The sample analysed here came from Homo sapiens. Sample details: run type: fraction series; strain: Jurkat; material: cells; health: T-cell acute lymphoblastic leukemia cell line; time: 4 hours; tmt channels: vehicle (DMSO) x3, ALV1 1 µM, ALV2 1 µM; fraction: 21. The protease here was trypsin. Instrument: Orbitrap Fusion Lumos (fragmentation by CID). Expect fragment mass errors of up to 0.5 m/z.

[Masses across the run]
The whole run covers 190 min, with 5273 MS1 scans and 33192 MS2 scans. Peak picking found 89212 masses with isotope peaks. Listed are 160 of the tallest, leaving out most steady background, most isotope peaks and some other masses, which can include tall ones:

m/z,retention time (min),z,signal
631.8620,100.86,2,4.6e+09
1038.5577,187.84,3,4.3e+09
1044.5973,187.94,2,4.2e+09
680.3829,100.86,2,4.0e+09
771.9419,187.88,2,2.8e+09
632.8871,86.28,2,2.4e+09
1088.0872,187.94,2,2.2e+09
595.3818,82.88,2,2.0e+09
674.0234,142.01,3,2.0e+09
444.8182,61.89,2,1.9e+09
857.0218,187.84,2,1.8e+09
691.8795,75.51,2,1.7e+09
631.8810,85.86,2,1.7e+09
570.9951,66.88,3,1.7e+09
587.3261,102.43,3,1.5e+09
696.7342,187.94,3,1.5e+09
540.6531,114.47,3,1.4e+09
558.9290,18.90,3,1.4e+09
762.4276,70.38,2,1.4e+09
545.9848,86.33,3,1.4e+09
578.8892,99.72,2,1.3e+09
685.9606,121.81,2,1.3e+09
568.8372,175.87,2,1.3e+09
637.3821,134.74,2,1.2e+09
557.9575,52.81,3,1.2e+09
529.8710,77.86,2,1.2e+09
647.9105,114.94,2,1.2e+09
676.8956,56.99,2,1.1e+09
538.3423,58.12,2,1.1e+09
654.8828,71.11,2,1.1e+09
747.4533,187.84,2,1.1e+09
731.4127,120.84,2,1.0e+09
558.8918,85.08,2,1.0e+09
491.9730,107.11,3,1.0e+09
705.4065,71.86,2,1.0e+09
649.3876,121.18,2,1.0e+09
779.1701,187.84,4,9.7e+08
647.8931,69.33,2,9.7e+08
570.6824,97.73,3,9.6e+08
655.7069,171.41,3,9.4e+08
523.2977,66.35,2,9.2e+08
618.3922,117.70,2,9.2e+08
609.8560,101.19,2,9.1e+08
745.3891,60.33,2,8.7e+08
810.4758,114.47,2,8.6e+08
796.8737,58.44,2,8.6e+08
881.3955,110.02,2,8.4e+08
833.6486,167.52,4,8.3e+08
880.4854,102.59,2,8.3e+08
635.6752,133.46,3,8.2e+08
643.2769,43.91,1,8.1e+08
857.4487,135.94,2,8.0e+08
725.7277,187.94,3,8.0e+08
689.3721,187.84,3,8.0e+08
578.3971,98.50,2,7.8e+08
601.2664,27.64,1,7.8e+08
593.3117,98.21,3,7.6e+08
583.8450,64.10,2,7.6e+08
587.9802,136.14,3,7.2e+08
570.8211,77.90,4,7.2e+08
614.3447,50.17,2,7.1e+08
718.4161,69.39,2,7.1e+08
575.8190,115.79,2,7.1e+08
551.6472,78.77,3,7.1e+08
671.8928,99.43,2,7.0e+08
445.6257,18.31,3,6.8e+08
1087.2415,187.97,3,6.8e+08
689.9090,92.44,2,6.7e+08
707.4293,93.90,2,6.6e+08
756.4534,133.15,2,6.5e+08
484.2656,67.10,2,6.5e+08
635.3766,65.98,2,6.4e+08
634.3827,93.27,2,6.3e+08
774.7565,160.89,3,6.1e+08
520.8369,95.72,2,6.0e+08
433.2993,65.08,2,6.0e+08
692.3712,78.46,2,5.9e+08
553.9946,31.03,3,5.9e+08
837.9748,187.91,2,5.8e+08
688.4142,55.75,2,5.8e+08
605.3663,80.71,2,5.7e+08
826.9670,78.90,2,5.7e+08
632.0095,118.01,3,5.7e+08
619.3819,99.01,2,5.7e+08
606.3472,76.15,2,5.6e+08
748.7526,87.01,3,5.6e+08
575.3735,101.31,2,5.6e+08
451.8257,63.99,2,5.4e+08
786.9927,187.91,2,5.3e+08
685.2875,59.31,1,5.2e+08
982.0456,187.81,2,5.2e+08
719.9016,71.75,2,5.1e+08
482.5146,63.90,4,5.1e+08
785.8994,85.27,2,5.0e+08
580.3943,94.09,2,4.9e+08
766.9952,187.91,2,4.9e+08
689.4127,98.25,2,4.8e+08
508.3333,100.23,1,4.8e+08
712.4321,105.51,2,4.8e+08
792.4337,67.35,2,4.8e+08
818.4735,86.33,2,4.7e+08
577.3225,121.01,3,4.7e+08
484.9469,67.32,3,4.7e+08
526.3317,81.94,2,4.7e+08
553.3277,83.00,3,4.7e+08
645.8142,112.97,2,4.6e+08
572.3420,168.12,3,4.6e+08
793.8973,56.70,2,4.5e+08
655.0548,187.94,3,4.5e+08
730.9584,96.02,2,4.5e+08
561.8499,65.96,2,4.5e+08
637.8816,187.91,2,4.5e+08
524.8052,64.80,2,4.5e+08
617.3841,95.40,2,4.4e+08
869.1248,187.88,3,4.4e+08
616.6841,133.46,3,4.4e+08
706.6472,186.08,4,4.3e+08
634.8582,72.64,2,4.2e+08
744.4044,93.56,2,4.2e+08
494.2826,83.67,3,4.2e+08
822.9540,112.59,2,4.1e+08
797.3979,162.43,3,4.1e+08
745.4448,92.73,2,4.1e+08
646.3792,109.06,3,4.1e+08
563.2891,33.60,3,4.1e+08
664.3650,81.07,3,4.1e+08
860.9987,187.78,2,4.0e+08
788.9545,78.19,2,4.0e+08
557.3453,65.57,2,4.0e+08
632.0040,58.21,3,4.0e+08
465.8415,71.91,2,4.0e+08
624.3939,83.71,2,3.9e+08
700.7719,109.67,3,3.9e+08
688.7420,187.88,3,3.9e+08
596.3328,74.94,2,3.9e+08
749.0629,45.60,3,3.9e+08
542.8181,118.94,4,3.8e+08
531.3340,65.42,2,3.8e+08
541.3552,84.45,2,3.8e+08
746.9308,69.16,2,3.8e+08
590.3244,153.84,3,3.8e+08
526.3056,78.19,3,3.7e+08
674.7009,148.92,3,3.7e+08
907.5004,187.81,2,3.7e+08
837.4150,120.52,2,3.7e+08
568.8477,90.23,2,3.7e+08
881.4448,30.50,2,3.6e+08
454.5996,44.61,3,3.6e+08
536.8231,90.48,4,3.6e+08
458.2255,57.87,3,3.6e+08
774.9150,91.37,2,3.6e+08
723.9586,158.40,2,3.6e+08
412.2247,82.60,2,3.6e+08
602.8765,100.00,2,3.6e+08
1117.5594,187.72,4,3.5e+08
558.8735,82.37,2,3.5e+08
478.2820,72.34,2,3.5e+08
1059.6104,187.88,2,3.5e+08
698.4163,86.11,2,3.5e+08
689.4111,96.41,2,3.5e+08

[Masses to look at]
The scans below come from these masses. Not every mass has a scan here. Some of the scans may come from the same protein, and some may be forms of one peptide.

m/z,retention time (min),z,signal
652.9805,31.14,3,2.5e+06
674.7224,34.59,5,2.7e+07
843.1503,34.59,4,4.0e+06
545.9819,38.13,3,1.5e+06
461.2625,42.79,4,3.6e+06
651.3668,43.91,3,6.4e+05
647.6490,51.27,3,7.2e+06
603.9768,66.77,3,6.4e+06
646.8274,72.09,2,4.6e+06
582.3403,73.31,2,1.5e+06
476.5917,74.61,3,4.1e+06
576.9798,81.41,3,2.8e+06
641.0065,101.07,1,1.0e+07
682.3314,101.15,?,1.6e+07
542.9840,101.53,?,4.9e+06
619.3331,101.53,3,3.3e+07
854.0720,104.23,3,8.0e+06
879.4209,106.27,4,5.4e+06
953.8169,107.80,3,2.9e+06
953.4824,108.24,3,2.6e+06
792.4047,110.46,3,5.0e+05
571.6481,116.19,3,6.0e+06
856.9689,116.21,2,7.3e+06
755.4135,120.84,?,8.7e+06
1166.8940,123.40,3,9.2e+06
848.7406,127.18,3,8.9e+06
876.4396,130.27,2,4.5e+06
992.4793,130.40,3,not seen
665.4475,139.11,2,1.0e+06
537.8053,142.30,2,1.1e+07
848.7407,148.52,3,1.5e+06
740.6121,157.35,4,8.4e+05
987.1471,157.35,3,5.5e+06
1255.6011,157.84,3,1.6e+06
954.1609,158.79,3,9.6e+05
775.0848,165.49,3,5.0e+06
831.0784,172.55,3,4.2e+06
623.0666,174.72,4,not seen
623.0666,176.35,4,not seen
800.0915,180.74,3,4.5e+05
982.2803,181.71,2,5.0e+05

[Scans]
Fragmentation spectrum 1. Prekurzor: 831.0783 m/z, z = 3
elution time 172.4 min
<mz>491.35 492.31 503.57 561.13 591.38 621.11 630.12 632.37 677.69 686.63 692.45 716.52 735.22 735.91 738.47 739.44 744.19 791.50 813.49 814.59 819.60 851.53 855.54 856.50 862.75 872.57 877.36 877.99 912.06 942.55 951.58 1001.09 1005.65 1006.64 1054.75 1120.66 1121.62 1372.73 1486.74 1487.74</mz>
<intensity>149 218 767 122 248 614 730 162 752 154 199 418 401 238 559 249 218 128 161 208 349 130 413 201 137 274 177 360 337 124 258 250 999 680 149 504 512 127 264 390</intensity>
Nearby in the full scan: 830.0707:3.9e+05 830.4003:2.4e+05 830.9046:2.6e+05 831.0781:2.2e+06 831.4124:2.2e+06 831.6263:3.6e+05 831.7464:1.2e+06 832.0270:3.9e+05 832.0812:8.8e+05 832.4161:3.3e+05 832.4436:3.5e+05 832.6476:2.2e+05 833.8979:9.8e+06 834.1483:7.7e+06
Candidates, best first:
#1 [TMT6plex]-VEYAYSDNSLDPGLFVESTR [99%]
Protein: Max-like protein X (MLX, Q9UH92)
Peak assignments: 492.31: y4, 591.38: y5, 738.47: y6, 851.53: y7, 1005.65: y9, 503.57: y9^2, 1120.66: y10, 561.13: y10^2, 692.45: b4, 855.54: b5, 942.55: b6, 686.63: b10^2, 1486.74: b11, 744.19: b11^2, 877.36: b14^2, 677.69: b10-H2O^2, 739.44: y6 iso1, 856.50: b5 iso1, 1006.64: y9 iso1

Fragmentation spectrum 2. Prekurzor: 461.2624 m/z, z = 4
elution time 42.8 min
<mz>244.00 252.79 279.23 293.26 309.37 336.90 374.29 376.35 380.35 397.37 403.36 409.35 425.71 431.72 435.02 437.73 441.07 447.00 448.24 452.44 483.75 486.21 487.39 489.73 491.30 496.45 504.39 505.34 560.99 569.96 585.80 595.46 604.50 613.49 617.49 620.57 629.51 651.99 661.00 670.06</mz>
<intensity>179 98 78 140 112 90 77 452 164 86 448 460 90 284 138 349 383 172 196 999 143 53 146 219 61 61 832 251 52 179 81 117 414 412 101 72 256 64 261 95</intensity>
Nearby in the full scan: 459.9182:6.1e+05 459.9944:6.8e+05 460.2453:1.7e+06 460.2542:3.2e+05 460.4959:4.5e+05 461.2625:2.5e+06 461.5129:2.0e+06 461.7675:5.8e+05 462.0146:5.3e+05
Candidates, best first:
#1 [TMT6plex]-AFHSSLHESIQK[TMT6plex] [99%]
Protein: Plasma membrane calcium-transporting ATPase 4 (ATP2B4, P23634)
Peak assignments: 376.35: y1, 504.39: y2, 252.79: y2^2, 617.49: y3, 309.37: y3^2, 585.80: y8^2, 629.51: y9^2, 448.24: b2, 293.26: b3^2, 336.90: b4^2, 569.96: b8^2, 613.49: b9^2, 409.35: b9^3, 670.06: b10^2, 487.39: y2-NH3, 620.57: y9-H2O^2, 496.45: b7-H2O^2, 560.99: b8-H2O^2, 604.50: b9-H2O^2, 661.00: b10-H2O^2, 380.35: b5^2 or b8^3

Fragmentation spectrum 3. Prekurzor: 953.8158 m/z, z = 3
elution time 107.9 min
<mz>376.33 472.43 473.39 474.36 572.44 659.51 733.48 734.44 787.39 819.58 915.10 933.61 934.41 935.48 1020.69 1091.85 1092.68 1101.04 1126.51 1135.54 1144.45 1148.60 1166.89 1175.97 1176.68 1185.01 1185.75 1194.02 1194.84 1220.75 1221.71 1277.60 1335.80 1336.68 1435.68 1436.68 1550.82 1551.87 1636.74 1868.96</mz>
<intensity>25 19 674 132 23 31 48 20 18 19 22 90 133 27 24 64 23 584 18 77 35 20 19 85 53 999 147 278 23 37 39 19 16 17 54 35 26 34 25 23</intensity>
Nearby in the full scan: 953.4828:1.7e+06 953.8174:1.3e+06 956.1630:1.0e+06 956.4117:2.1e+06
Candidates, best first:
#1 [TMT6plex]-TTSTLSLSAEDSQSTESNMSVPK[TMT6plex] at M+1 [80%]
#2 [TMT6plex]-TTSTLSLSAEDSQSTESN[Deamidated]MSVPK[TMT6plex] [10%]
#3 [TMT6plex]-TTSTLSLSAEDSQ[Deamidated]STESNMSVPK[TMT6plex] [5%]
Protein: Sentrin-specific protease 7 (SENP7, Q9BQF6)
Peak assignments, assuming the first: 376.33: y1, 473.39: y2, 572.44: y3, 659.51: y4, 1221.71: y9, 733.48: b5, 933.61: b7, 1020.69: b8, 1220.75: b10, 1335.80: b11, 1550.82: b13, 934.41: b16^2, 1194.02: b21^2, 1185.01: b21-H2O^2, 474.36: y2 iso1, 734.44: b5 iso1, 1336.68: b11 iso1

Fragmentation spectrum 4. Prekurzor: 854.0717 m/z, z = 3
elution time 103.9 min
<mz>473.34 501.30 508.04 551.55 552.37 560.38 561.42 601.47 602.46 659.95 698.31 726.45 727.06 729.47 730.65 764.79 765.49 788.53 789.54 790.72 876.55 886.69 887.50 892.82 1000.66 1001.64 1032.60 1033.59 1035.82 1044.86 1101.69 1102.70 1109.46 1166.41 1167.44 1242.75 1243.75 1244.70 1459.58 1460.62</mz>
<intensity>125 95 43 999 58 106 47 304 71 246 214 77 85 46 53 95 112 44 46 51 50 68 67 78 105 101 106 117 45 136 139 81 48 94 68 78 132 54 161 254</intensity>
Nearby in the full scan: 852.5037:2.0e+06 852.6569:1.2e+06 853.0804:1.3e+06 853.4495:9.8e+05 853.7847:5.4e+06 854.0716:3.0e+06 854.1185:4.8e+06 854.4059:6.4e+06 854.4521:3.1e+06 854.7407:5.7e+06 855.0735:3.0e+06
Candidates, best first:
#1 [Acetyl]-M[Oxidation]DEQSQGM[Oxidation]QGPPVPQFQPQK[TMT6plex] [90%]
Protein: Serine/threonine-protein kinase Nek7 (NEK7, Q8TDX7)
Peak assignments: 601.47: y3, 729.47: y4, 876.55: y5, 1101.69: y7, 551.55: y7^2, 698.31: y10^2, 726.45: y11^2, 790.72: y12^2, 892.82: y14^2, 1109.46: b9, 1166.41: b10, 1459.58: b13, 730.65: b13^2, 602.46: y3 iso1, 1102.70: y7 iso1, 1167.44: b10 iso1

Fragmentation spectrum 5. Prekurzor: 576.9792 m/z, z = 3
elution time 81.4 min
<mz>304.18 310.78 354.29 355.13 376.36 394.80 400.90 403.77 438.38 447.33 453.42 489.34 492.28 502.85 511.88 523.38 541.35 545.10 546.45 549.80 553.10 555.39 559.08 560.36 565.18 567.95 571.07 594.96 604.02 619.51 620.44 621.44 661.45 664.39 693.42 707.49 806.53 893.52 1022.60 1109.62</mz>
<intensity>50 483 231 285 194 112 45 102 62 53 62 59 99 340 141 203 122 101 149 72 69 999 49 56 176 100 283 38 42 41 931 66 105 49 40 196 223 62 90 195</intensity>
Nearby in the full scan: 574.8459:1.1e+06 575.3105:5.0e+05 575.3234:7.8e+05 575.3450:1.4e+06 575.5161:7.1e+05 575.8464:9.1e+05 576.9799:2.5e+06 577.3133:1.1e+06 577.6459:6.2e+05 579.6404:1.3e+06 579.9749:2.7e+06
Candidates, best first:
#1 [TMT6plex]-M[Oxidation]NTTLSESPFK[TMT6plex] [99%]
Protein: Inorganic pyrophosphatase (PPA1, Q15181)
Peak assignments: 376.36: y1, 523.38: y2, 620.44: y3, 310.78: y3^2, 707.49: y4, 354.29: y4^2, 693.42: b4, 806.53: b5, 403.77: b5^2, 893.52: b6, 447.33: b6^2, 1022.60: b7, 511.88: b7^2, 1109.62: b8, 555.39: b8^2, 604.02: b9^2, 453.42: y6-H2O^2, 560.36: y8-H2O^2, 394.80: b5-H2O^2, 438.38: b6-H2O^2, 502.85: b7-H2O^2, 546.45: b8-H2O^2, 594.96: b9-H2O^2, 571.07: parent-H2O^3, 621.44: y3 iso1

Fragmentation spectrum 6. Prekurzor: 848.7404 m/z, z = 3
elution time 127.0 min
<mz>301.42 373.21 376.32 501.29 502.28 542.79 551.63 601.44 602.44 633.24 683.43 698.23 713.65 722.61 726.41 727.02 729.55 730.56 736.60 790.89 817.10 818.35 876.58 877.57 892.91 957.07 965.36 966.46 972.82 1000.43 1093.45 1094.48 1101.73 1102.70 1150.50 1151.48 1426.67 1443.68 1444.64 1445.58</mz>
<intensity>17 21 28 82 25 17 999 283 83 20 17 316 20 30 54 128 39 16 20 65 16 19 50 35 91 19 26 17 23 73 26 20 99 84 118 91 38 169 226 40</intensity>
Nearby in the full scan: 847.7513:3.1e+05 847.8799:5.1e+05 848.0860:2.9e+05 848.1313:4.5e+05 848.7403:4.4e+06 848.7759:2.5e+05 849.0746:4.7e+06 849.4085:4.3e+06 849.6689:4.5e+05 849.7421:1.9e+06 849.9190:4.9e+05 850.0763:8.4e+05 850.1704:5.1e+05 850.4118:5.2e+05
Against scan 4, this peptide measures about 15.99 Da lighter. The peaks in common include scan 4's y3, y4, y5, y7, y7^2, y10^2, y11^2 and y14^2. Moved by the same mass, divided by the ion's charge: scan 4's b9 to 1093.45, b10 to 1150.50, b13 to 1443.68, b13^2 to 722.61.
Candidates, best first:
#1 [Acetyl]-MDEQSQGM[Oxidation]QGPPVPQFQPQK[TMT6plex] [95%]
Protein: Serine/threonine-protein kinase Nek7 (NEK7, Q8TDX7)
Peak assignments: 376.32: y1, 601.44: y3, 729.55: y4, 876.58: y5, 1101.73: y7, 551.63: y7^2, 698.23: y10^2, 726.41: y11^2, 892.91: y14^2, 633.24: b5, 818.35: b7, 965.36: b8, 1093.45: b9, 1150.50: b10, 1443.68: b13, 722.61: b13^2, 972.82: b17^2, 1426.67: b13-NH3, 602.44: y3 iso1, 730.56: y4 iso1, 877.57: y5 iso1, 966.46: b8 iso1, 1094.48: b9 iso1, 1102.70: y7 iso1, 1151.48: b10 iso1

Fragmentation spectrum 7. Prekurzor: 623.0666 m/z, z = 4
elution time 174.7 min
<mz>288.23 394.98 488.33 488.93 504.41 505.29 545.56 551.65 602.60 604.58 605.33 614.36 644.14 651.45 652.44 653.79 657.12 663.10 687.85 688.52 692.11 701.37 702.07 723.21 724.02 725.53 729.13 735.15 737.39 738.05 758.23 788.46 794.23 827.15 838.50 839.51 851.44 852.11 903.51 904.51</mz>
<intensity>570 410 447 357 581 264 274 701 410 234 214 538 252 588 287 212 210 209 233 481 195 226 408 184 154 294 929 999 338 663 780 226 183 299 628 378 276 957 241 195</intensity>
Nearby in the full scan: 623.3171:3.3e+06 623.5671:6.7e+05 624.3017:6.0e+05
Candidates, best first:
#1 [TMT6plex]-TC[Carbamidomethyl]FSLHLDGNVLDHFSELR [99%]
Protein: Clustered mitochondria protein homolog (CLUH, O75153)
Peak assignments: 288.23: y2, 504.41: y4, 651.45: y5, 788.46: y6, 394.98: y6^2, 903.51: y7, 644.14: y11^2, 701.37: y12^2, 758.23: y13^2, 551.65: y14^3, 725.53: b4, 838.50: b5, 488.33: b6^2, 602.60: b8^2, 687.85: b10^2, 737.39: b11^2, 794.23: b12^2, 851.44: b13^2, 505.29: y4 iso1, 652.44: y5 iso1, 839.51: b5 iso1

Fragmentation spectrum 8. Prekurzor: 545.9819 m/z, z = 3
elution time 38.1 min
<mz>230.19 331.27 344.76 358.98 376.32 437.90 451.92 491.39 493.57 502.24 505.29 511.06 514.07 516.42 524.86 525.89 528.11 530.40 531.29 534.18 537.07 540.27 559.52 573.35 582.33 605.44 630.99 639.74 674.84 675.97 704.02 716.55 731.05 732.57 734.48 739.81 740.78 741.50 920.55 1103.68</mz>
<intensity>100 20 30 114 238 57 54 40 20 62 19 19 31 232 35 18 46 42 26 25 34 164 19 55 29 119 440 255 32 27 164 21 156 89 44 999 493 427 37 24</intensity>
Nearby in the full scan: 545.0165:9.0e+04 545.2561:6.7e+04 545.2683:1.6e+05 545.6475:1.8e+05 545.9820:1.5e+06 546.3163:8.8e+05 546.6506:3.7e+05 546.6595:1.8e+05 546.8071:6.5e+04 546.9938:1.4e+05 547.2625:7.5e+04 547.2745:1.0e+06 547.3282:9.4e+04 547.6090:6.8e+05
Candidates, best first:
#1 [TMT6plex]-EK[TMT6plex]WENDK[TMT6plex] [99%]
Protein: UL16-binding protein 2 (ULBP2, Q9BZM5) (or a close relative)
Peak assignments: 376.32: y1, 491.39: y2, 605.44: y3, 734.48: y4, 920.55: y5, 639.74: y6^2, 716.55: b2, 516.42: b4^2, 573.35: b5^2, 630.99: b6^2, 331.27: a1, 358.98: b2^2 or y4-H2O^2, 540.27: parent-H2O^3

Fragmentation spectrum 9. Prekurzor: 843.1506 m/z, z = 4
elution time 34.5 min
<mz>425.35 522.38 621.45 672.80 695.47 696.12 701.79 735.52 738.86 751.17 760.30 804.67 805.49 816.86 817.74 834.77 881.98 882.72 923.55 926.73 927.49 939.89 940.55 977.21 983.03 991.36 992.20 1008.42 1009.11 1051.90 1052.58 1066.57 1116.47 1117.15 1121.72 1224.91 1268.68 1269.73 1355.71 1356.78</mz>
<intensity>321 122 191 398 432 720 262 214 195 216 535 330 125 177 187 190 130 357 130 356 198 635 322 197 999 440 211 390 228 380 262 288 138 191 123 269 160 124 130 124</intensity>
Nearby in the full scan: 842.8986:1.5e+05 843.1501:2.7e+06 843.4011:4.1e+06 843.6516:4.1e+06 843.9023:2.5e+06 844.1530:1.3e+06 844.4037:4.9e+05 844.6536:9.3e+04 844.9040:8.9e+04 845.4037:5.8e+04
Candidates, best first:
#1 [TMT6plex]-EYVNSTSEESHDEDEIRPVQQQDLHR [99%]
Protein: Outer mitochondrial transmembrane helix translocase (ATAD1, Q8NBU5)
Peak assignments: 425.35: y3, 817.74: y13^2, 881.98: y14^2, 939.89: y15^2, 1008.42: y16^2, 672.80: y16^3, 1051.90: y17^2, 522.38: b2, 621.45: b3, 735.52: b4, 923.55: b6, 1268.68: b9, 1355.71: b10, 804.67: b12^2, 926.73: b14^2, 991.36: b15^2, 695.47: y11^2 or y17-H2O^3, 1116.47: y18^2 or b17-H2O^2, 1269.73: b9 iso1, 1356.78: b10 iso1

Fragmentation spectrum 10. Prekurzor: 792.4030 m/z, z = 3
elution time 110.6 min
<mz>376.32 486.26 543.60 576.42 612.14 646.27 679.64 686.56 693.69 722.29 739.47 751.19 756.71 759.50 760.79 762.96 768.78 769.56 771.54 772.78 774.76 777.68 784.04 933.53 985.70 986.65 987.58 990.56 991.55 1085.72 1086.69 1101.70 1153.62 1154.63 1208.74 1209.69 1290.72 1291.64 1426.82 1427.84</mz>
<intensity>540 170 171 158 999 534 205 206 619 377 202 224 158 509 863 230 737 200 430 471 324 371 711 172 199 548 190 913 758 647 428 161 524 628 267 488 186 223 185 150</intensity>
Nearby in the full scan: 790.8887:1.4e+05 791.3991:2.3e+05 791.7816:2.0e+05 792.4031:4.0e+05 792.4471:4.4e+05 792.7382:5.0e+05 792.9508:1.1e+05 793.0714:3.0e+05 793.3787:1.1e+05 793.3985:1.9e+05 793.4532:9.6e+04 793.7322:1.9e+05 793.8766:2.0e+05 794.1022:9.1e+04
Candidates, best first:
#1 [TMT6plex]-DALTQ[Deamidated]INVHYGGVQNLC[Carbamidomethyl]SR [45%]
#2 [TMT6plex]-DALTQIN[Deamidated]VHYGGVQNLC[Carbamidomethyl]SR [35%]
#3 none of these [20%]
Protein: Plasma membrane calcium-transporting ATPase 4 (ATP2B4, P23634), if the peptide is right
Peak assignments, assuming the first: 933.53: y8, 990.56: y9, 1153.62: y10, 1290.72: y11, 646.27: y11^2, 759.50: b5, 986.65: b7, 1085.72: b8, 543.60: b8^2, 612.14: b9^2, 693.69: b10^2, 722.29: b11^2, 686.56: y12-H2O^2, 987.58: b7 iso1, 1086.69: b8 iso1

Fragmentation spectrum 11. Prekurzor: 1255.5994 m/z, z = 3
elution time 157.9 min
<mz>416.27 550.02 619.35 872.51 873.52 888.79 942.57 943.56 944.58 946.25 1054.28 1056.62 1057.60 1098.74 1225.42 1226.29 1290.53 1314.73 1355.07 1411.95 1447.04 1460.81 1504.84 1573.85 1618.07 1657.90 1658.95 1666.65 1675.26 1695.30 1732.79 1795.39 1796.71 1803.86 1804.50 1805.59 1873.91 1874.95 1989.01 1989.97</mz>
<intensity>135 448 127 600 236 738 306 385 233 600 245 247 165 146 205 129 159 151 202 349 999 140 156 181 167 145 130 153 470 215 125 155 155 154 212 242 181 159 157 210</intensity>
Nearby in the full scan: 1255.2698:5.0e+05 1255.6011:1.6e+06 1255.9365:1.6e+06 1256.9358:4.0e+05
Candidates, best first:
#1 [TMT6plex]-ADNNIDANEETLETDDTTIC[Carbamidomethyl]SDRPPENEK[TMT6plex] [90%]
Protein: Activating transcription factor 7-interacting protein 1 (ATF7IP, Q6VMQ6)
Peak assignments: 619.35: y3, 942.57: y6, 1098.74: y7, 550.02: y7^2, 1460.81: y10, 1573.85: y11, 888.79: y13^2, 946.25: y14^2, 1054.28: y16^2, 1225.42: y19^2, 1290.53: y20^2, 1355.07: y21^2, 1411.95: y22^2, 1447.04: y23^2, 1504.84: y24^2, 1675.26: y27^2, 1732.79: y28^2, 416.27: b2, 872.51: b6, 943.56: b7, 1989.97: b16, 1695.30: b28^2, 1657.90: y12-NH3, 1873.91: y14-NH3, 1989.01: y15-NH3, 873.52: b6 iso1, 944.58: b7 iso1

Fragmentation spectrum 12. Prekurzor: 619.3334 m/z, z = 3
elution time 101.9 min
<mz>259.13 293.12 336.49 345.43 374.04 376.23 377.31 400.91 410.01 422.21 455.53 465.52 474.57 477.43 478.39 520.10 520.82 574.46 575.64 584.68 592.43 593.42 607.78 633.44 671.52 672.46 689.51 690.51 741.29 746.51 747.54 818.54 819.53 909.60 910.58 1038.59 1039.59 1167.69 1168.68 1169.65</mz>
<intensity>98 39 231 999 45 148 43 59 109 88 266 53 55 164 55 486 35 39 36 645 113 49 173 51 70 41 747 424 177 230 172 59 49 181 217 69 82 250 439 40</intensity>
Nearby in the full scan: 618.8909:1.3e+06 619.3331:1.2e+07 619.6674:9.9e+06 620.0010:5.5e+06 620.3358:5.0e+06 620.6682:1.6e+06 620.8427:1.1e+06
Candidates, best first:
#1 [TMT6plex]-QFQLYEEPDTK[TMT6plex] [99%]
Protein: A-kinase anchor protein 8 (AKAP8, O43823)
Peak assignments: 376.23: y1, 477.43: y2, 592.43: y3, 689.51: y4, 345.43: y4^2, 818.54: y5, 410.01: y5^2, 474.57: y6^2, 633.44: b3, 746.51: b4, 909.60: b5, 455.53: b5^2, 1038.59: b6, 520.10: b6^2, 1167.69: b7, 584.68: b7^2, 574.46: y3-H2O, 671.52: y4-H2O, 400.91: y5-H2O^2, 465.52: y6-H2O^2, 741.29: b10^2 or y10-H2O^2, 377.31: y1 iso1, 478.39: y2 iso1, 593.42: y3 iso1

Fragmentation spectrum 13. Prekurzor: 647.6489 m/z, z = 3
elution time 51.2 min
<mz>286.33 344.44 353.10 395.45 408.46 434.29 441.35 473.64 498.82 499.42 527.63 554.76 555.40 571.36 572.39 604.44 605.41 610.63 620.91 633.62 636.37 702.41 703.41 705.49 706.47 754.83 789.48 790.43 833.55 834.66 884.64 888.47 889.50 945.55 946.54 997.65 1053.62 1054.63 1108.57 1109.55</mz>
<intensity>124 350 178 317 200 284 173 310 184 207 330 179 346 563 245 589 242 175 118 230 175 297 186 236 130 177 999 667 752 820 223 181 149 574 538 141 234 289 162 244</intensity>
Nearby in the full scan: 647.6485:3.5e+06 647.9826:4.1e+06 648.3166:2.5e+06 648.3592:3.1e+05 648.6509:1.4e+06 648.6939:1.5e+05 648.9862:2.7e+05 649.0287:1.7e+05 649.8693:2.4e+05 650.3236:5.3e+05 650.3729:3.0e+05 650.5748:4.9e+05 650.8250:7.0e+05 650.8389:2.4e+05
Candidates, best first:
#1 [TMT6plex]-GPGYTQYGVSMHC[Carbamidomethyl]VR [99%]
Protein: DNA-directed RNA polymerase I subunit RPA2 (POLR1B, Q9H9Y6)
Peak assignments: 434.29: y3, 571.36: y4, 286.33: y4^2, 702.41: y5, 789.48: y6, 395.45: y6^2, 888.47: y7, 945.55: y8, 473.64: y8^2, 1108.57: y9, 554.76: y9^2, 441.35: b3, 604.44: b4, 705.49: b5, 833.55: b6, 498.82: b7^2, 1053.62: b8, 527.63: b8^2, 754.83: b12^2, 834.66: b13^2, 572.39: y4 iso1, 605.41: b4 iso1, 706.47: b5 iso1

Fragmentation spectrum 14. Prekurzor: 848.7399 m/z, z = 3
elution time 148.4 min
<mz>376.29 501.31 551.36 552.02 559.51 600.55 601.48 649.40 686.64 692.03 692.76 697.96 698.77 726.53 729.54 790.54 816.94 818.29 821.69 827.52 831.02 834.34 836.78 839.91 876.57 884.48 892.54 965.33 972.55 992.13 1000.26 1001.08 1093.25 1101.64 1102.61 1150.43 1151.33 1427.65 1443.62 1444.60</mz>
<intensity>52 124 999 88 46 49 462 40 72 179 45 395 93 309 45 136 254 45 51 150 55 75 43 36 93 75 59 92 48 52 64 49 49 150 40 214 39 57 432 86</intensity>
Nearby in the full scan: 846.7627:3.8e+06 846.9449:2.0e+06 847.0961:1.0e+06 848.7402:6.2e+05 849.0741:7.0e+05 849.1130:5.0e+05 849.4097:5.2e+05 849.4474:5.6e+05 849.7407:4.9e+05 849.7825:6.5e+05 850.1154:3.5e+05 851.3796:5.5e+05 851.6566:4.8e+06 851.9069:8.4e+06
Same precursor as scan 6, but 21 min later. Recurring here: that scan's y3, y4, y5, y7, y7^2, y10^2, y11^2 and y14^2.
Candidates, best first:
#1 [Acetyl]-MDEQSQGM[Oxidation]QGPPVPQFQPQK[TMT6plex] [60%]
#2 [Acetyl]-M[Oxidation]DEQSQGMQGPPVPQFQPQK[TMT6plex] [40%]
Protein: Serine/threonine-protein kinase Nek7 (NEK7, Q8TDX7)
Peak assignments, assuming the first: 376.29: y1, 601.48: y3, 729.54: y4, 876.57: y5, 1101.64: y7, 551.36: y7^2, 649.40: y9^2, 697.96: y10^2, 726.53: y11^2, 790.54: y12^2, 892.54: y14^2, 1000.26: y16^2, 818.29: b7, 965.33: b8, 1150.43: b10, 1443.62: b13, 972.55: b17^2, 1102.61: y7 iso1, 1151.33: b10 iso1, 1444.60: b13 iso1

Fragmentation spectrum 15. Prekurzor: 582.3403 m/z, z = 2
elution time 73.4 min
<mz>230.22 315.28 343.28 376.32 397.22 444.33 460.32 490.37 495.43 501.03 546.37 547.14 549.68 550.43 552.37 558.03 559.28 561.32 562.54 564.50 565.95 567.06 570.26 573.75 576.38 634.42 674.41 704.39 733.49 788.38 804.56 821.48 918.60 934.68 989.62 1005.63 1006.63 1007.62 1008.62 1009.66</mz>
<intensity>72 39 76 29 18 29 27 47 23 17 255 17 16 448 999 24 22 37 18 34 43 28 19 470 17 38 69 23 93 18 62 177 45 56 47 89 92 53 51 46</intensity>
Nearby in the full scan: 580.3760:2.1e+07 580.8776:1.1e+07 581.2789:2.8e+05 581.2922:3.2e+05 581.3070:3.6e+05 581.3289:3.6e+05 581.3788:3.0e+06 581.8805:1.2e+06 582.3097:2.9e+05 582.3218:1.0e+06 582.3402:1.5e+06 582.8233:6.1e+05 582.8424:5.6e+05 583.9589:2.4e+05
Candidates, best first:
#1 [TMT6plex]-LFSGVANAR [99%]
Protein: Mitogen-activated protein kinase-binding protein 1 (MAPKBP1, O60336)
Peak assignments: 674.41: y7, 821.48: y8, 343.28: b1, 490.37: b2, 634.42: b4, 733.49: b5, 804.56: b6, 918.60: b7, 989.62: b8, 559.28: b3-H2O, 315.28: a1, 573.75: parent-H2O^2

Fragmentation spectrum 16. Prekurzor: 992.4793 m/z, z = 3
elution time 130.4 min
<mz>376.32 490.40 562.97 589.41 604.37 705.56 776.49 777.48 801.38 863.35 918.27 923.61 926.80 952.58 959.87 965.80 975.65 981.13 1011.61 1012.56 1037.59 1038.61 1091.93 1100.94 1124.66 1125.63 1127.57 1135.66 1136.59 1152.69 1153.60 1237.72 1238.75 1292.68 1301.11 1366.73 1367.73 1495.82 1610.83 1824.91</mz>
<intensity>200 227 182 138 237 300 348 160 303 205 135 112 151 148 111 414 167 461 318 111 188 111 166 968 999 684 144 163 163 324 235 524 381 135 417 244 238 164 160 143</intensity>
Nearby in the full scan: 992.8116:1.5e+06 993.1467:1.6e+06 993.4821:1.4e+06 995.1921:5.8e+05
Candidates, best first:
#1 [TMT6plex]-DDEPDPLILEENDVDNM[Oxidation]ATNNK[TMT6plex] [99%]
Protein: DNA topoisomerase 2-binding protein 1 (TOPBP1, Q92547)
Peak assignments: 376.32: y1, 490.40: y2, 604.37: y3, 705.56: y4, 776.49: y5, 923.61: y6, 1037.59: y7, 1152.69: y8, 926.80: y14^2, 589.41: b3, 801.38: b5, 1011.61: b7, 1124.66: b8, 562.97: b8^2, 1237.72: b9, 1495.82: b11, 863.35: b13^2, 1100.94: b17^2, 1135.66: y8-NH3, 1366.73: y10 or b10, 777.48: y5 iso1, 1012.56: b7 iso1, 1038.61: y7 iso1, 1125.63: b8 iso1, 1153.60: y8 iso1, 1238.75: b9 iso1

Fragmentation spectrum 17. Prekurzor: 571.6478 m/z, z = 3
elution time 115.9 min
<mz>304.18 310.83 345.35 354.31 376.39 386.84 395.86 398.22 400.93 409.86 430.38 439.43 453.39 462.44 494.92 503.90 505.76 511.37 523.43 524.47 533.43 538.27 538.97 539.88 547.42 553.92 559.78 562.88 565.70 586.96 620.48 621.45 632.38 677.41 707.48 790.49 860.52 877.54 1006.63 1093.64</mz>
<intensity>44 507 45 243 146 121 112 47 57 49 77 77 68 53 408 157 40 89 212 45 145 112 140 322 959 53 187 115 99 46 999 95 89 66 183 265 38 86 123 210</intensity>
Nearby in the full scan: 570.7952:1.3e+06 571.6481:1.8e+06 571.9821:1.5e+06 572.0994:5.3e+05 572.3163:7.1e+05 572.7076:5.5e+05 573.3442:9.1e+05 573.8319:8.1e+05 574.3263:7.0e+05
Against scan 5, the neutral mass is about 15.99 Da lighter. Shared peaks include that scan's y1, y2, y3, y3^2, y4 and y4^2. Shifted by that mass, divided by the ion's charge: scan 5's b4 to 677.41, b5 to 790.49, b5^2 to 395.86, b6 to 877.54, b6^2 to 439.43.
Candidates, best first:
#1 [TMT6plex]-MNTTLSESPFK[TMT6plex] [99%]
Protein: Inorganic pyrophosphatase (PPA1, Q15181)
Peak assignments: 376.39: y1, 523.43: y2, 620.48: y3, 310.83: y3^2, 707.48: y4, 354.31: y4^2, 462.44: y6^2, 677.41: b4, 790.49: b5, 395.86: b5^2, 877.54: b6, 439.43: b6^2, 1006.63: b7, 503.90: b7^2, 1093.64: b8, 547.42: b8^2, 409.86: y5-H2O^2, 453.39: y6-H2O^2, 386.84: b5-H2O^2, 860.52: b6-NH3, 430.38: b6-H2O^2, 494.92: b7-H2O^2, 538.27: b8-H2O^2, 586.96: b9-H2O^2, 565.70: parent-H2O^3, 524.47: y2 iso1, 621.45: y3 iso1

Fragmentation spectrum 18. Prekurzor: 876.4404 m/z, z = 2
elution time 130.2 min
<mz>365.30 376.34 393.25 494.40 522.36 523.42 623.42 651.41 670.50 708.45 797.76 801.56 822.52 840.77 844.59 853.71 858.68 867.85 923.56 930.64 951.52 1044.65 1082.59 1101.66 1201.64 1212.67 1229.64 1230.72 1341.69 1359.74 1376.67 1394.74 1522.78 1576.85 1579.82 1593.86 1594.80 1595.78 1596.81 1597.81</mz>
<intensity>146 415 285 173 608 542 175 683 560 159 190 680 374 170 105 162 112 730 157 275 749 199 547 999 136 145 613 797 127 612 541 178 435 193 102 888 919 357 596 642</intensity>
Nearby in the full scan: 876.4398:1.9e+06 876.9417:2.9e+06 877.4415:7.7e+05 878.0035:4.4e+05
Candidates, best first:
#1 [TMT6plex]-YEEGNEMFFK[TMT6plex] [99%]
Protein: Tubulin--tyrosine ligase (TTL, Q8NG68)
Peak assignments: 376.34: y1, 670.50: y3, 801.56: y4, 930.64: y5, 1044.65: y6, 1101.66: y7, 1230.72: y8, 1359.74: y9, 393.25: b1, 522.36: b2, 651.41: b3, 708.45: b4, 822.52: b5, 951.52: b6, 1082.59: b7, 1229.64: b8, 1376.67: b9, 1341.69: y9-H2O, 365.30: a1, 494.40: a2, 623.42: a3, 923.56: a6, 1201.64: a8, 1212.67: y8-H2O or b8-NH3, 867.85: parent-H2O^2

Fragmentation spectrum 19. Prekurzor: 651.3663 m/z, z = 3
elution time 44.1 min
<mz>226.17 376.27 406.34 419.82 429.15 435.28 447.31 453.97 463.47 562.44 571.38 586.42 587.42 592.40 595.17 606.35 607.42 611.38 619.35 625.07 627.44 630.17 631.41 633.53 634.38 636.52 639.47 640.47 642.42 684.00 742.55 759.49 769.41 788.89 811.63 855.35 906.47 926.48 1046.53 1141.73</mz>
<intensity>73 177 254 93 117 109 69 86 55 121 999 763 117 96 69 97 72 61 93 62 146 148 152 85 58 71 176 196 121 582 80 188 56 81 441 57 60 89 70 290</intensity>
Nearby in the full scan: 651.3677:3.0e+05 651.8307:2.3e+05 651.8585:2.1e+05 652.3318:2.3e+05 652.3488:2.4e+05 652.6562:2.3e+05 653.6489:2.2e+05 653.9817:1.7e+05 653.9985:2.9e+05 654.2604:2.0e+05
Candidates, best first:
#1 [TMT6plex]-EVHSGVSTDPQPLK[TMT6plex] [99%]
Protein: M1-specific T cell receptor beta chain (TRB, P0DSE2) (or a close relative)
Peak assignments: 376.27: y1, 586.42: y3, 811.63: y5, 406.34: y5^2, 926.48: y6, 595.17: b3, 419.82: b6^2, 463.47: b7^2, 1141.73: b9, 571.38: b9^2, 684.00: b11^2, 562.44: b9-H2O^2, 587.42: y3 iso1

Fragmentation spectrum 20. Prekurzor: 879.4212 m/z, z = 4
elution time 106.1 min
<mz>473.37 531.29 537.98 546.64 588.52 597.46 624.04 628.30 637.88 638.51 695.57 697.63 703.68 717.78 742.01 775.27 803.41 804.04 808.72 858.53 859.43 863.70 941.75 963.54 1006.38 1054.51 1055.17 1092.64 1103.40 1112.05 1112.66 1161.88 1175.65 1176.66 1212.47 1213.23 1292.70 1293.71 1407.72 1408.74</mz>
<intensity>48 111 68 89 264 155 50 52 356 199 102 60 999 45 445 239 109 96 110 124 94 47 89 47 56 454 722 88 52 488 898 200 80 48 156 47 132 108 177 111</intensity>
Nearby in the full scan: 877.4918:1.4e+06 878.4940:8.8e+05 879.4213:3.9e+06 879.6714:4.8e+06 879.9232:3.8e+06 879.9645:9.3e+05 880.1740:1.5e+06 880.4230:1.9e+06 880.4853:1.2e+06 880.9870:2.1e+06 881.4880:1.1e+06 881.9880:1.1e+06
Candidates, best first:
#1 [TMT6plex]-GEDPFTSETVDPEM[Oxidation]EGDDNLGGEDK[TMT6plex]K[TMT6plex] [99%]
Protein: A-kinase anchor protein 8 (AKAP8, O43823)
Peak assignments: 546.64: y6^2, 717.78: y9^2, 803.41: y11^2, 941.75: y13^2, 1006.38: y14^2, 1054.51: y15^2, 703.68: y15^3, 1112.05: y16^2, 742.01: y16^3, 1161.88: y17^2, 531.29: b3, 628.30: b4, 963.54: b7, 1092.64: b8, 597.46: b9^2, 1292.70: b10, 1407.72: b11, 858.53: b6-H2O, 1175.65: b9-H2O, 775.27: b5 or y10^2, 808.72: y18^3 or b13-H2O^2, 1212.47: y18^2 or b20^2, 1176.66: b9-H2O iso1, 1293.71: b10 iso1, 1408.74: b11 iso1

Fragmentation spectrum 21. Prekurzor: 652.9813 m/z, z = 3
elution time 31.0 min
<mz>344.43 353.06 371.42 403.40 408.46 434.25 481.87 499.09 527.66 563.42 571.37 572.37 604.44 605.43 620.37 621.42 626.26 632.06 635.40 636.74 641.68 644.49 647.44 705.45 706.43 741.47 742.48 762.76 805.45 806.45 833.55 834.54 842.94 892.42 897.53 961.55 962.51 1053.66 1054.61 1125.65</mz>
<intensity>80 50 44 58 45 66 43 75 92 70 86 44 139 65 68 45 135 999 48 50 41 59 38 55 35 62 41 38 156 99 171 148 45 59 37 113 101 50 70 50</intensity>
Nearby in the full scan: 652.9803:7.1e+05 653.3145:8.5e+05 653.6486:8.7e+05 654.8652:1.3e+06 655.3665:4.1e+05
Against scan 13, the neutral mass is about 16.00 Da heavier. The peaks in common include scan 13's b4, b5, b6, b7^2, b8, b8^2, y3 and y4. Moved by the same mass, divided by the ion's charge: that scan's y6 to 805.45, y6^2 to 403.40, y8 to 961.55.
Candidates, best first:
#1 [TMT6plex]-GPGYTQYGVSM[Oxidation]HC[Carbamidomethyl]VR [99%]
Protein: DNA-directed RNA polymerase I subunit RPA2 (POLR1B, Q9H9Y6)
Peak assignments: 434.25: y3, 571.37: y4, 805.45: y6, 403.40: y6^2, 961.55: y8, 604.44: b4, 705.45: b5, 833.55: b6, 499.09: b7^2, 1053.66: b8, 527.66: b8^2, 620.37: b10^2, 605.43: b4 iso1, 806.45: y6 iso1

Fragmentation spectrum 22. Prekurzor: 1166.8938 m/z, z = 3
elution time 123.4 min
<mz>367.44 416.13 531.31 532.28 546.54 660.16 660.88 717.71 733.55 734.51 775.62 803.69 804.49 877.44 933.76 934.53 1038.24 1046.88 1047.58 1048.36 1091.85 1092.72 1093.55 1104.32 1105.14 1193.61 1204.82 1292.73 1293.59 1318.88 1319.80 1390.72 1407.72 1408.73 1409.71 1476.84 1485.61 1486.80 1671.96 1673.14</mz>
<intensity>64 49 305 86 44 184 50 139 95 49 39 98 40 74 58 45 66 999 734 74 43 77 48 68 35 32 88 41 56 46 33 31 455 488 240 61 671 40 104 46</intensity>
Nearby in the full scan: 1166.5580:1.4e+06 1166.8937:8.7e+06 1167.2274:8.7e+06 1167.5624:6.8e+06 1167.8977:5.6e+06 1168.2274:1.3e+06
Relative to scan 20, this peptide measures about 16.00 Da lighter. Shared peaks include scan 20's b3, b8, b10, b11, y6^2, y9^2 and y11^2. Moved by the same mass, divided by the ion's charge: that scan's y13^2 to 933.76, y15^2 to 1046.88, y16^2 to 1104.32.
Candidates, best first:
#1 [TMT6plex]-GEDPFTSETVDPEMEGDDNLGGEDK[TMT6plex]K[TMT6plex] [99%]
Protein: A-kinase anchor protein 8 (AKAP8, O43823)
Peak assignments: 733.55: y2, 367.44: y2^2, 1091.85: y6, 546.54: y6^2, 1204.82: y7, 1318.88: y8, 717.71: y9^2, 803.69: y11^2, 933.76: y13^2, 1046.88: y15^2, 1104.32: y16^2, 531.31: b3, 1092.72: b8, 1193.61: b9, 1292.73: b10, 1407.72: b11, 1390.72: b11-NH3, 532.28: b3 iso1, 734.51: y2 iso1, 1093.55: b8 iso1, 1319.80: y8 iso1, 1408.73: b11 iso1

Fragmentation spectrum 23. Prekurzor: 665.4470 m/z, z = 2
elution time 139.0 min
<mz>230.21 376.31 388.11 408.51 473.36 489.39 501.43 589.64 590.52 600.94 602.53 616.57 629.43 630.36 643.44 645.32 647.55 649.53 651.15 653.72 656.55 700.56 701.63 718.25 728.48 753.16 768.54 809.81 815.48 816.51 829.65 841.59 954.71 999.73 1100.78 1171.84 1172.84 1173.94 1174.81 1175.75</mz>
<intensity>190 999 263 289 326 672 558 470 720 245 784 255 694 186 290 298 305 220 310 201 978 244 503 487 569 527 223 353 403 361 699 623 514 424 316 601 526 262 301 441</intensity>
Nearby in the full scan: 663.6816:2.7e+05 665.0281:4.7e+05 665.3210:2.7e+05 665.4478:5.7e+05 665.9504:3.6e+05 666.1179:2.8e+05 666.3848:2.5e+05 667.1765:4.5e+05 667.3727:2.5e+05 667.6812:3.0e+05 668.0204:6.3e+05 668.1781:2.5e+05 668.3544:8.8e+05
Candidates, best first:
#1 [TMT6plex]-TGIQVLLK[TMT6plex] [99%]
Protein: Clustered mitochondria protein homolog (CLUH, O75153)
Peak assignments: 376.31: y1, 489.39: y2, 602.53: y3, 701.63: y4, 829.65: y5, 999.73: y7, 388.11: b2, 501.43: b3, 629.43: b4, 728.48: b5, 841.59: b6, 954.71: b7, 473.36: a3, 700.56: a5, 656.55: parent-H2O^2, 630.36: b4 iso1

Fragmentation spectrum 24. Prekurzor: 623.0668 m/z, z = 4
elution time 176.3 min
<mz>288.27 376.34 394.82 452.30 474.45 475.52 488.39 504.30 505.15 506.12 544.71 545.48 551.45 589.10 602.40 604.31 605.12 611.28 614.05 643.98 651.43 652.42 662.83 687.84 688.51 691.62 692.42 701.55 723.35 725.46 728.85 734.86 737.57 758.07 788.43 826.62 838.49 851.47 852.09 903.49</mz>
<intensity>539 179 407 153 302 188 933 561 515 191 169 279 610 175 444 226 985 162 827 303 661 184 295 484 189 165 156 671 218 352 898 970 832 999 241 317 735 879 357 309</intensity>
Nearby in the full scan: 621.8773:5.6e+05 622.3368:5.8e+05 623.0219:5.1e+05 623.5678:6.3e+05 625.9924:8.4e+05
The same precursor as scan 7, but 2 min later. The peaks in common include that scan's y4, y5, y6, y7, y11^2, y12^2, y13^2 and y14^3.
Candidates, best first:
#1 [TMT6plex]-TC[Carbamidomethyl]FSLHLDGNVLDHFSELR [99%]
Protein: Clustered mitochondria protein homolog (CLUH, O75153)
Peak assignments: 288.27: y2, 504.30: y4, 651.43: y5, 788.43: y6, 903.49: y7, 452.30: y7^2, 643.98: y11^2, 701.55: y12^2, 758.07: y13^2, 826.62: y14^2, 551.45: y14^3, 589.10: y15^3, 725.46: b4, 838.49: b5, 488.39: b6^2, 602.40: b8^2, 687.84: b10^2, 737.57: b11^2, 851.47: b13^2, 662.83: b15^3, 652.42: y5 iso1

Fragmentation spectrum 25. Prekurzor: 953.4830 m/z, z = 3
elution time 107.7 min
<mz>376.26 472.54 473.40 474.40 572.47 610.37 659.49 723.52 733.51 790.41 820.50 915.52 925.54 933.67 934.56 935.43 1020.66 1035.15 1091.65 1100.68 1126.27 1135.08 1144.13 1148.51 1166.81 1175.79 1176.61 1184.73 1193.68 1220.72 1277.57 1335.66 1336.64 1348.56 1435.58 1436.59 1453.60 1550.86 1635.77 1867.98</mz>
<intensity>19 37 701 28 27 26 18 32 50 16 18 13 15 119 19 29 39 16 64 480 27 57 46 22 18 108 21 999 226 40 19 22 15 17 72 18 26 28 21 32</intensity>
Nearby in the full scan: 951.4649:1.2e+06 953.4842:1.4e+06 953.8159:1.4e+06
Candidates, best first:
#1 [TMT6plex]-TTSTLSLSAEDSQSTESNMSVPK[TMT6plex] [99%]
Protein: Sentrin-specific protease 7 (SENP7, Q9BQF6)
Peak assignments: 473.40: y2, 572.47: y3, 659.49: y4, 733.51: b5, 820.50: b6, 933.67: b7, 1020.66: b8, 1091.65: b9, 1220.72: b10, 1335.66: b11, 1550.86: b13, 1867.98: b16, 1100.68: b19^2, 1144.13: b20^2, 1193.68: b21^2, 1135.08: b20-H2O^2, 1184.73: b21-H2O^2, 474.40: y2 iso1, 934.56: b7 iso1, 1336.64: b11 iso1

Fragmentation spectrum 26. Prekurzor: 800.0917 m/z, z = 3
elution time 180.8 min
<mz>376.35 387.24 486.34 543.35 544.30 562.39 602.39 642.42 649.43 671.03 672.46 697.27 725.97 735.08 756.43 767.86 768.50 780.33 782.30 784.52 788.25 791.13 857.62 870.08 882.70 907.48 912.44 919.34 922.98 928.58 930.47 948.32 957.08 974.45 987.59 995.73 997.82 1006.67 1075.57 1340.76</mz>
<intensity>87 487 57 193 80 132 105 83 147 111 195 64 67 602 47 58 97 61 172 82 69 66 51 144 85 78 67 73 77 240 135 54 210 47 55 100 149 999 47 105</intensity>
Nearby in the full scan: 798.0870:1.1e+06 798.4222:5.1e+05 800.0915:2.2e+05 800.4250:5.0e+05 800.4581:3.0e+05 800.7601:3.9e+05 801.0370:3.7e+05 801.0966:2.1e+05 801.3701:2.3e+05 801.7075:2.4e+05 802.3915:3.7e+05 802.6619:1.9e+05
Candidates, best first:
#1 [TMT6plex]-EISLPILC[Carbamidomethyl]NASNGSAVGVPDR [90%]
Protein: SH3 and PX domain-containing protein 2A (SH3PXD2A, Q5TCZ1)
Peak assignments: 387.24: y3, 543.35: y5, 642.42: y6, 857.62: y9, 672.46: b4, 882.70: b6, 995.73: b7, 1340.76: b10, 671.03: b10^2, 928.58: b16^2, 957.08: b17^2, 1006.67: b18^2, 791.13: b13-H2O^2, 870.08: b15-H2O^2, 997.82: b18-H2O^2, 544.30: y5 iso1

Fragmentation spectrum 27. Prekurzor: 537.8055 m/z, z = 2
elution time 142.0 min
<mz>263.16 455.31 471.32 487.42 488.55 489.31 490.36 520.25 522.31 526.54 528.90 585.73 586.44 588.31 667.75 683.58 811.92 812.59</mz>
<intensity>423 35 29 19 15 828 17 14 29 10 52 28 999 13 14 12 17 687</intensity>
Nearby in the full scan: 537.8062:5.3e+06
Candidates, best first:
#1 [TMT6plex]-GTVVPEPF [99%]
Protein: UDP-N-acetylglucosamine transferase subunit ALG13 (ALG13, Q9NP73)
Peak assignments: 263.16: y2, 489.31: y4, 586.44: b4, 683.58: b5, 812.59: b6, 471.32: y4-H2O, 528.90: parent-H2O^2, 490.36: y4 iso1

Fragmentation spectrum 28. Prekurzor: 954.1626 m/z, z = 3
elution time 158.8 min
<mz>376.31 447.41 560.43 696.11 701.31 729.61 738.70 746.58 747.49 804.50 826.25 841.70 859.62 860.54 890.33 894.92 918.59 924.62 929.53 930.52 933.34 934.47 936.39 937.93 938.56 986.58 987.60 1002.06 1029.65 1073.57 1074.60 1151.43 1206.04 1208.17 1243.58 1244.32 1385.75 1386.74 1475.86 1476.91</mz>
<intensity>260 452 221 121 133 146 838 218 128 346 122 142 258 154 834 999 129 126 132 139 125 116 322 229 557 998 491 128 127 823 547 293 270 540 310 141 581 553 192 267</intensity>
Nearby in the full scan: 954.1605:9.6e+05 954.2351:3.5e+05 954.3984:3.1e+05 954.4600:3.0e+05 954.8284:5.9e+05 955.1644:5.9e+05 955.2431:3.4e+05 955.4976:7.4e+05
Candidates, best first:
#1 [TMT6plex]-NEVEEGVSPSQPSM[Oxidation]DGILDAIAK[TMT6plex] [99%]
Protein: Exocyst complex component 3 (EXOC3, O60645)
Peak assignments: 376.31: y1, 447.41: y2, 560.43: y3, 746.58: y5, 859.62: y6, 1029.65: y8, 1475.86: y12, 738.70: y12^2, 894.92: y15^2, 937.93: y16^2, 701.31: b4, 986.58: b7, 1073.57: b8, 1385.75: b11, 1151.43: b20^2, 1243.58: b22^2, 747.49: y5 iso1, 860.54: y6 iso1, 1074.60: b8 iso1, 1386.74: b11 iso1

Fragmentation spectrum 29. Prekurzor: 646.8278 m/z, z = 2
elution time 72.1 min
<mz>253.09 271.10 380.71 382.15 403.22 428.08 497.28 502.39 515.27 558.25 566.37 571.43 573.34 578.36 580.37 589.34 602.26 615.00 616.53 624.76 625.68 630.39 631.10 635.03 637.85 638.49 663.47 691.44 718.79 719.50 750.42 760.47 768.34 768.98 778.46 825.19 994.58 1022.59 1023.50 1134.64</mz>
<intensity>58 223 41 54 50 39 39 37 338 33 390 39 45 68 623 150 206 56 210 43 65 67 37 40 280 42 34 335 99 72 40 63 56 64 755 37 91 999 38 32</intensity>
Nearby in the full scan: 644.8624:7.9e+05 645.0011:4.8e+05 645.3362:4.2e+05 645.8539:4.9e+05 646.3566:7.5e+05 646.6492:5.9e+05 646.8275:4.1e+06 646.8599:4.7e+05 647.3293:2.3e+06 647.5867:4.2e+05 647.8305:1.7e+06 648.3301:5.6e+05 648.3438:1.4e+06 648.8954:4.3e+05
Candidates, best first:
#1 [TMT6plex]-GQYISPFHD [99%]
Protein: Inorganic pyrophosphatase (PPA1, Q15181)
Peak assignments: 271.10: y2, 515.27: y4, 602.26: y5, 578.36: b3, 691.44: b4, 778.46: b5, 1022.59: b7, 580.37: b8^2, 253.09: y2-H2O, 497.28: y4-H2O, 760.47: b5-H2O, 663.47: a4, 750.42: a5, 994.58: a7, 637.85: parent-H2O^2, 1023.50: b7 iso1

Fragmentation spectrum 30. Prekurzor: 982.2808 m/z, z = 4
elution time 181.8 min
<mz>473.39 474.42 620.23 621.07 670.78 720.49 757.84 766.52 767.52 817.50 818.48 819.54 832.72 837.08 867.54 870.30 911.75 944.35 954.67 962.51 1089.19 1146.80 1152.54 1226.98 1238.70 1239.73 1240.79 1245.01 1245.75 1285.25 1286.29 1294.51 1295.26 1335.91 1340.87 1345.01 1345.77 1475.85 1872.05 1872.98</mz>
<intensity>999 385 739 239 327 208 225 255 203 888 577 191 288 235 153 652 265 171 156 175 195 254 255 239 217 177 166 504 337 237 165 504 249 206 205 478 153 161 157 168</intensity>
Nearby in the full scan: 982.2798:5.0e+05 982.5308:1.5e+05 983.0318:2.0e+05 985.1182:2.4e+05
Candidates, best first:
#1 [TMT6plex]-NVSESAPPSFQTPVNTVSSTNLVTPPAVVSSQPK[TMT6plex] at M+1 [40%]
#2 [TMT6plex]-NVSESAPPSFQTPVN[Deamidated]TVSSTNLVTPPAVVSSQPK[TMT6plex] [5%]
#3 none of these [55%]
Protein: Activating transcription factor 7-interacting protein 1 (ATF7IP, Q6VMQ6), if the peptide is right
Peak assignments, assuming the first: 473.39: y2, 1238.70: y10, 620.23: y10^2, 670.78: y11^2, 1340.87: y24^2, 817.50: b6, 1245.75: b10, 474.42: y2 iso1, 818.48: b6 iso1, 1239.73: y10 iso1

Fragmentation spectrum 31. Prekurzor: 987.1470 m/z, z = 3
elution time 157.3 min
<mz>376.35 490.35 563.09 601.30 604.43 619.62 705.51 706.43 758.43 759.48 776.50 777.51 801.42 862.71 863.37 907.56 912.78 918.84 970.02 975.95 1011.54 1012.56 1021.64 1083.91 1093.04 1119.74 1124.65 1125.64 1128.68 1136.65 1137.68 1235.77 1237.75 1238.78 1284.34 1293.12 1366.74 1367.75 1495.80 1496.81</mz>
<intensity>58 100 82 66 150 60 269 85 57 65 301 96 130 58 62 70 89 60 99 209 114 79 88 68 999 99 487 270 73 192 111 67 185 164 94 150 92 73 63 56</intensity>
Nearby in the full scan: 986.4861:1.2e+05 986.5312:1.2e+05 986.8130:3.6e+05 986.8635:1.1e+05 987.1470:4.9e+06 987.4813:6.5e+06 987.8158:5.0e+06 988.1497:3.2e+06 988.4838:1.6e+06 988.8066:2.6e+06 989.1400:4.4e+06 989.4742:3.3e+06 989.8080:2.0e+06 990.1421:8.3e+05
Relative to scan 16, this peptide measures about 16.00 Da lighter. Shared peaks include that scan's b8^2, b9, b11, y1, y2, y3, y4 and y5. Shifted by that mass, divided by the ion's charge: that scan's y6 to 907.56, y7 to 1021.64, y8 to 1136.65, y14^2 to 918.84.
Candidates, best first:
#1 [TMT6plex]-DDEPDPLILEENDVDNMATNNK[TMT6plex] [99%]
Protein: DNA topoisomerase 2-binding protein 1 (TOPBP1, Q92547)
Peak assignments: 376.35: y1, 490.35: y2, 604.43: y3, 705.51: y4, 776.50: y5, 907.56: y6, 1021.64: y7, 1136.65: y8, 918.84: y14^2, 801.42: b5, 1011.54: b7, 1124.65: b8, 563.09: b8^2, 1237.75: b9, 1366.74: b10, 1495.80: b11, 912.78: b14^2, 970.02: b15^2, 758.43: y5-H2O, 759.48: y5-NH3, 706.43: y4 iso1, 777.51: y5 iso1, 1012.56: b7 iso1, 1125.64: b8 iso1, 1238.78: b9 iso1, 1367.75: b10 iso1, 1496.81: b11 iso1

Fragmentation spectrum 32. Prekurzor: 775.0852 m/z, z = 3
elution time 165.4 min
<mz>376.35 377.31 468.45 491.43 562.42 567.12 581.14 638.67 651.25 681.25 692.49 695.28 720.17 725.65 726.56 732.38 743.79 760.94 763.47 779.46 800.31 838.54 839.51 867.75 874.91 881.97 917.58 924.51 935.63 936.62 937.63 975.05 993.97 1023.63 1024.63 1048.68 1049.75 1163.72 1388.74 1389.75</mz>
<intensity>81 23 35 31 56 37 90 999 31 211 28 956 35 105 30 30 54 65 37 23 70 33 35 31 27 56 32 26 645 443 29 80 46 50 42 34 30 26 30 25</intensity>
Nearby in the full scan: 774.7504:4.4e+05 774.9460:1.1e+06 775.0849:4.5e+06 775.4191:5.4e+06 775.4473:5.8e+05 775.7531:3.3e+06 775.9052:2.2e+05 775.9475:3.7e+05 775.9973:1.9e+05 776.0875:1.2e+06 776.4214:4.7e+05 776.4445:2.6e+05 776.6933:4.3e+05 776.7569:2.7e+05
Candidates, best first:
#1 [TMT6plex]-GQ[Deamidated]YISPFHDIPIYADK[TMT6plex] [90%]
Protein: Inorganic pyrophosphatase (PPA1, Q15181)
Peak assignments: 376.35: y1, 491.43: y2, 562.42: y3, 725.65: y4, 838.54: y5, 935.63: y6, 468.45: y6^2, 1048.68: y7, 1163.72: y8, 692.49: b4, 779.46: b5, 1023.63: b7, 581.14: b8^2, 638.67: b9^2, 1388.74: b10, 695.28: b10^2, 377.31: y1 iso1, 726.56: y4 iso1, 936.62: y6 iso1, 1389.75: b10 iso1

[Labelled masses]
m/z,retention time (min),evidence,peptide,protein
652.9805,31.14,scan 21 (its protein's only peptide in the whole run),[TMT6plex]-GPGYTQYGVSM[Oxidation]HC[Carbamidomethyl]VR,POLR1B (rests on one peptide)
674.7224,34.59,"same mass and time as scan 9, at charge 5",[TMT6plex]-EYVNSTSEESHDEDEIRPVQQQDLHR,ATAD1
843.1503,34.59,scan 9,[TMT6plex]-EYVNSTSEESHDEDEIRPVQQQDLHR,ATAD1
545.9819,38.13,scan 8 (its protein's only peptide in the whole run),[TMT6plex]-EK[TMT6plex]WENDK[TMT6plex],ULBP2 (or a close relative) (rests on one peptide)
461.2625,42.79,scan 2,[TMT6plex]-AFHSSLHESIQK[TMT6plex],ATP2B4
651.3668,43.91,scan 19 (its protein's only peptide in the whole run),[TMT6plex]-EVHSGVSTDPQPLK[TMT6plex],TRB (or a close relative) (rests on one peptide)
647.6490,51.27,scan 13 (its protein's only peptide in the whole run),[TMT6plex]-GPGYTQYGVSMHC[Carbamidomethyl]VR,POLR1B (rests on one peptide)
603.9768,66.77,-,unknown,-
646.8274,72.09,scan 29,[TMT6plex]-GQYISPFHD,PPA1
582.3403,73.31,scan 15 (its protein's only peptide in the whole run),[TMT6plex]-LFSGVANAR,MAPKBP1 (rests on one peptide)
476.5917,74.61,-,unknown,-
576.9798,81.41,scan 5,[TMT6plex]-M[Oxidation]NTTLSESPFK[TMT6plex],PPA1
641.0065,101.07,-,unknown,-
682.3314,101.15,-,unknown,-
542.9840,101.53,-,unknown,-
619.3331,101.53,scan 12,[TMT6plex]-QFQLYEEPDTK[TMT6plex],AKAP8
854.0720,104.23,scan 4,[Acetyl]-M[Oxidation]DEQSQGM[Oxidation]QGPPVPQFQPQK[TMT6plex],NEK7
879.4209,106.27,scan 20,[TMT6plex]-GEDPFTSETVDPEM[Oxidation]EGDDNLGGEDK[TMT6plex]K[TMT6plex],AKAP8
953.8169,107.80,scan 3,[TMT6plex]-TTSTLSLSAEDSQSTESNMSVPK[TMT6plex] at M+1 (uncertain),SENP7
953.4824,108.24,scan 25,[TMT6plex]-TTSTLSLSAEDSQSTESNMSVPK[TMT6plex],SENP7
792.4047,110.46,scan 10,[TMT6plex]-DALTQ[Deamidated]INVHYGGVQNLC[Carbamidomethyl]SR (only a guess),"ATP2B4, if the peptide is right"
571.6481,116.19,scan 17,[TMT6plex]-MNTTLSESPFK[TMT6plex],PPA1
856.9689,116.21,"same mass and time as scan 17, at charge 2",[TMT6plex]-MNTTLSESPFK[TMT6plex],PPA1
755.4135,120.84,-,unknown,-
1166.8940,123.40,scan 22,[TMT6plex]-GEDPFTSETVDPEMEGDDNLGGEDK[TMT6plex]K[TMT6plex],AKAP8
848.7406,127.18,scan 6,[Acetyl]-MDEQSQGM[Oxidation]QGPPVPQFQPQK[TMT6plex],NEK7
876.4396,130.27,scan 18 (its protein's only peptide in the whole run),[TMT6plex]-YEEGNEMFFK[TMT6plex],TTL (rests on one peptide)
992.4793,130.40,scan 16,[TMT6plex]-DDEPDPLILEENDVDNM[Oxidation]ATNNK[TMT6plex],TOPBP1
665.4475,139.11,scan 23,[TMT6plex]-TGIQVLLK[TMT6plex],CLUH
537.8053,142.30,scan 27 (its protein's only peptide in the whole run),[TMT6plex]-GTVVPEPF,ALG13 (rests on one peptide)
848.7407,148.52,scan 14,[Acetyl]-MDEQSQGM[Oxidation]QGPPVPQFQPQK[TMT6plex] (site uncertain),NEK7
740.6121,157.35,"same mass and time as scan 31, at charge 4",[TMT6plex]-DDEPDPLILEENDVDNMATNNK[TMT6plex],TOPBP1
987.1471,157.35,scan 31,[TMT6plex]-DDEPDPLILEENDVDNMATNNK[TMT6plex],TOPBP1
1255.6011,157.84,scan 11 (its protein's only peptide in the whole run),[TMT6plex]-ADNNIDANEETLETDDTTIC[Carbamidomethyl]SDRPPENEK[TMT6plex],ATF7IP (rests on one peptide)
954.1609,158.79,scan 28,[TMT6plex]-NEVEEGVSPSQPSM[Oxidation]DGILDAIAK[TMT6plex],EXOC3
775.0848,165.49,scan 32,[TMT6plex]-GQ[Deamidated]YISPFHDIPIYADK[TMT6plex],PPA1
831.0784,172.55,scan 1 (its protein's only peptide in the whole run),[TMT6plex]-VEYAYSDNSLDPGLFVESTR,MLX (rests on one peptide)
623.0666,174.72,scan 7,[TMT6plex]-TC[Carbamidomethyl]FSLHLDGNVLDHFSELR,CLUH
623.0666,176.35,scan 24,[TMT6plex]-TC[Carbamidomethyl]FSLHLDGNVLDHFSELR,CLUH
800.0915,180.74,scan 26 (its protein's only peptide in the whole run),[TMT6plex]-EISLPILC[Carbamidomethyl]NASNGSAVGVPDR,SH3PXD2A (rests on one peptide)
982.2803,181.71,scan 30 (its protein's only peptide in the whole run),[TMT6plex]-NVSESAPPSFQTPVNTVSSTNLVTPPAVVSSQPK[TMT6plex] at M+1 (only a guess),"ATF7IP, if the peptide is right (rests on one peptide)"

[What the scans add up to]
- Scans 5, 17, 29 and 32: 3 peptides of Inorganic pyrophosphatase (PPA1, Q15181). These scans cover residues 26-41 and 243-253 of its 289 residues.
- Scans 7, 23 and 24: 2 peptides of Clustered mitochondria protein homolog (CLUH, O75153). These scans cover residues 87-105 and 937-944 of its 1309 residues.
- Scans 12, 20 and 22: 2 peptides of A-kinase anchor protein 8 (AKAP8, O43823). These scans cover residues 307-317 and 542-567 of its 692 residues.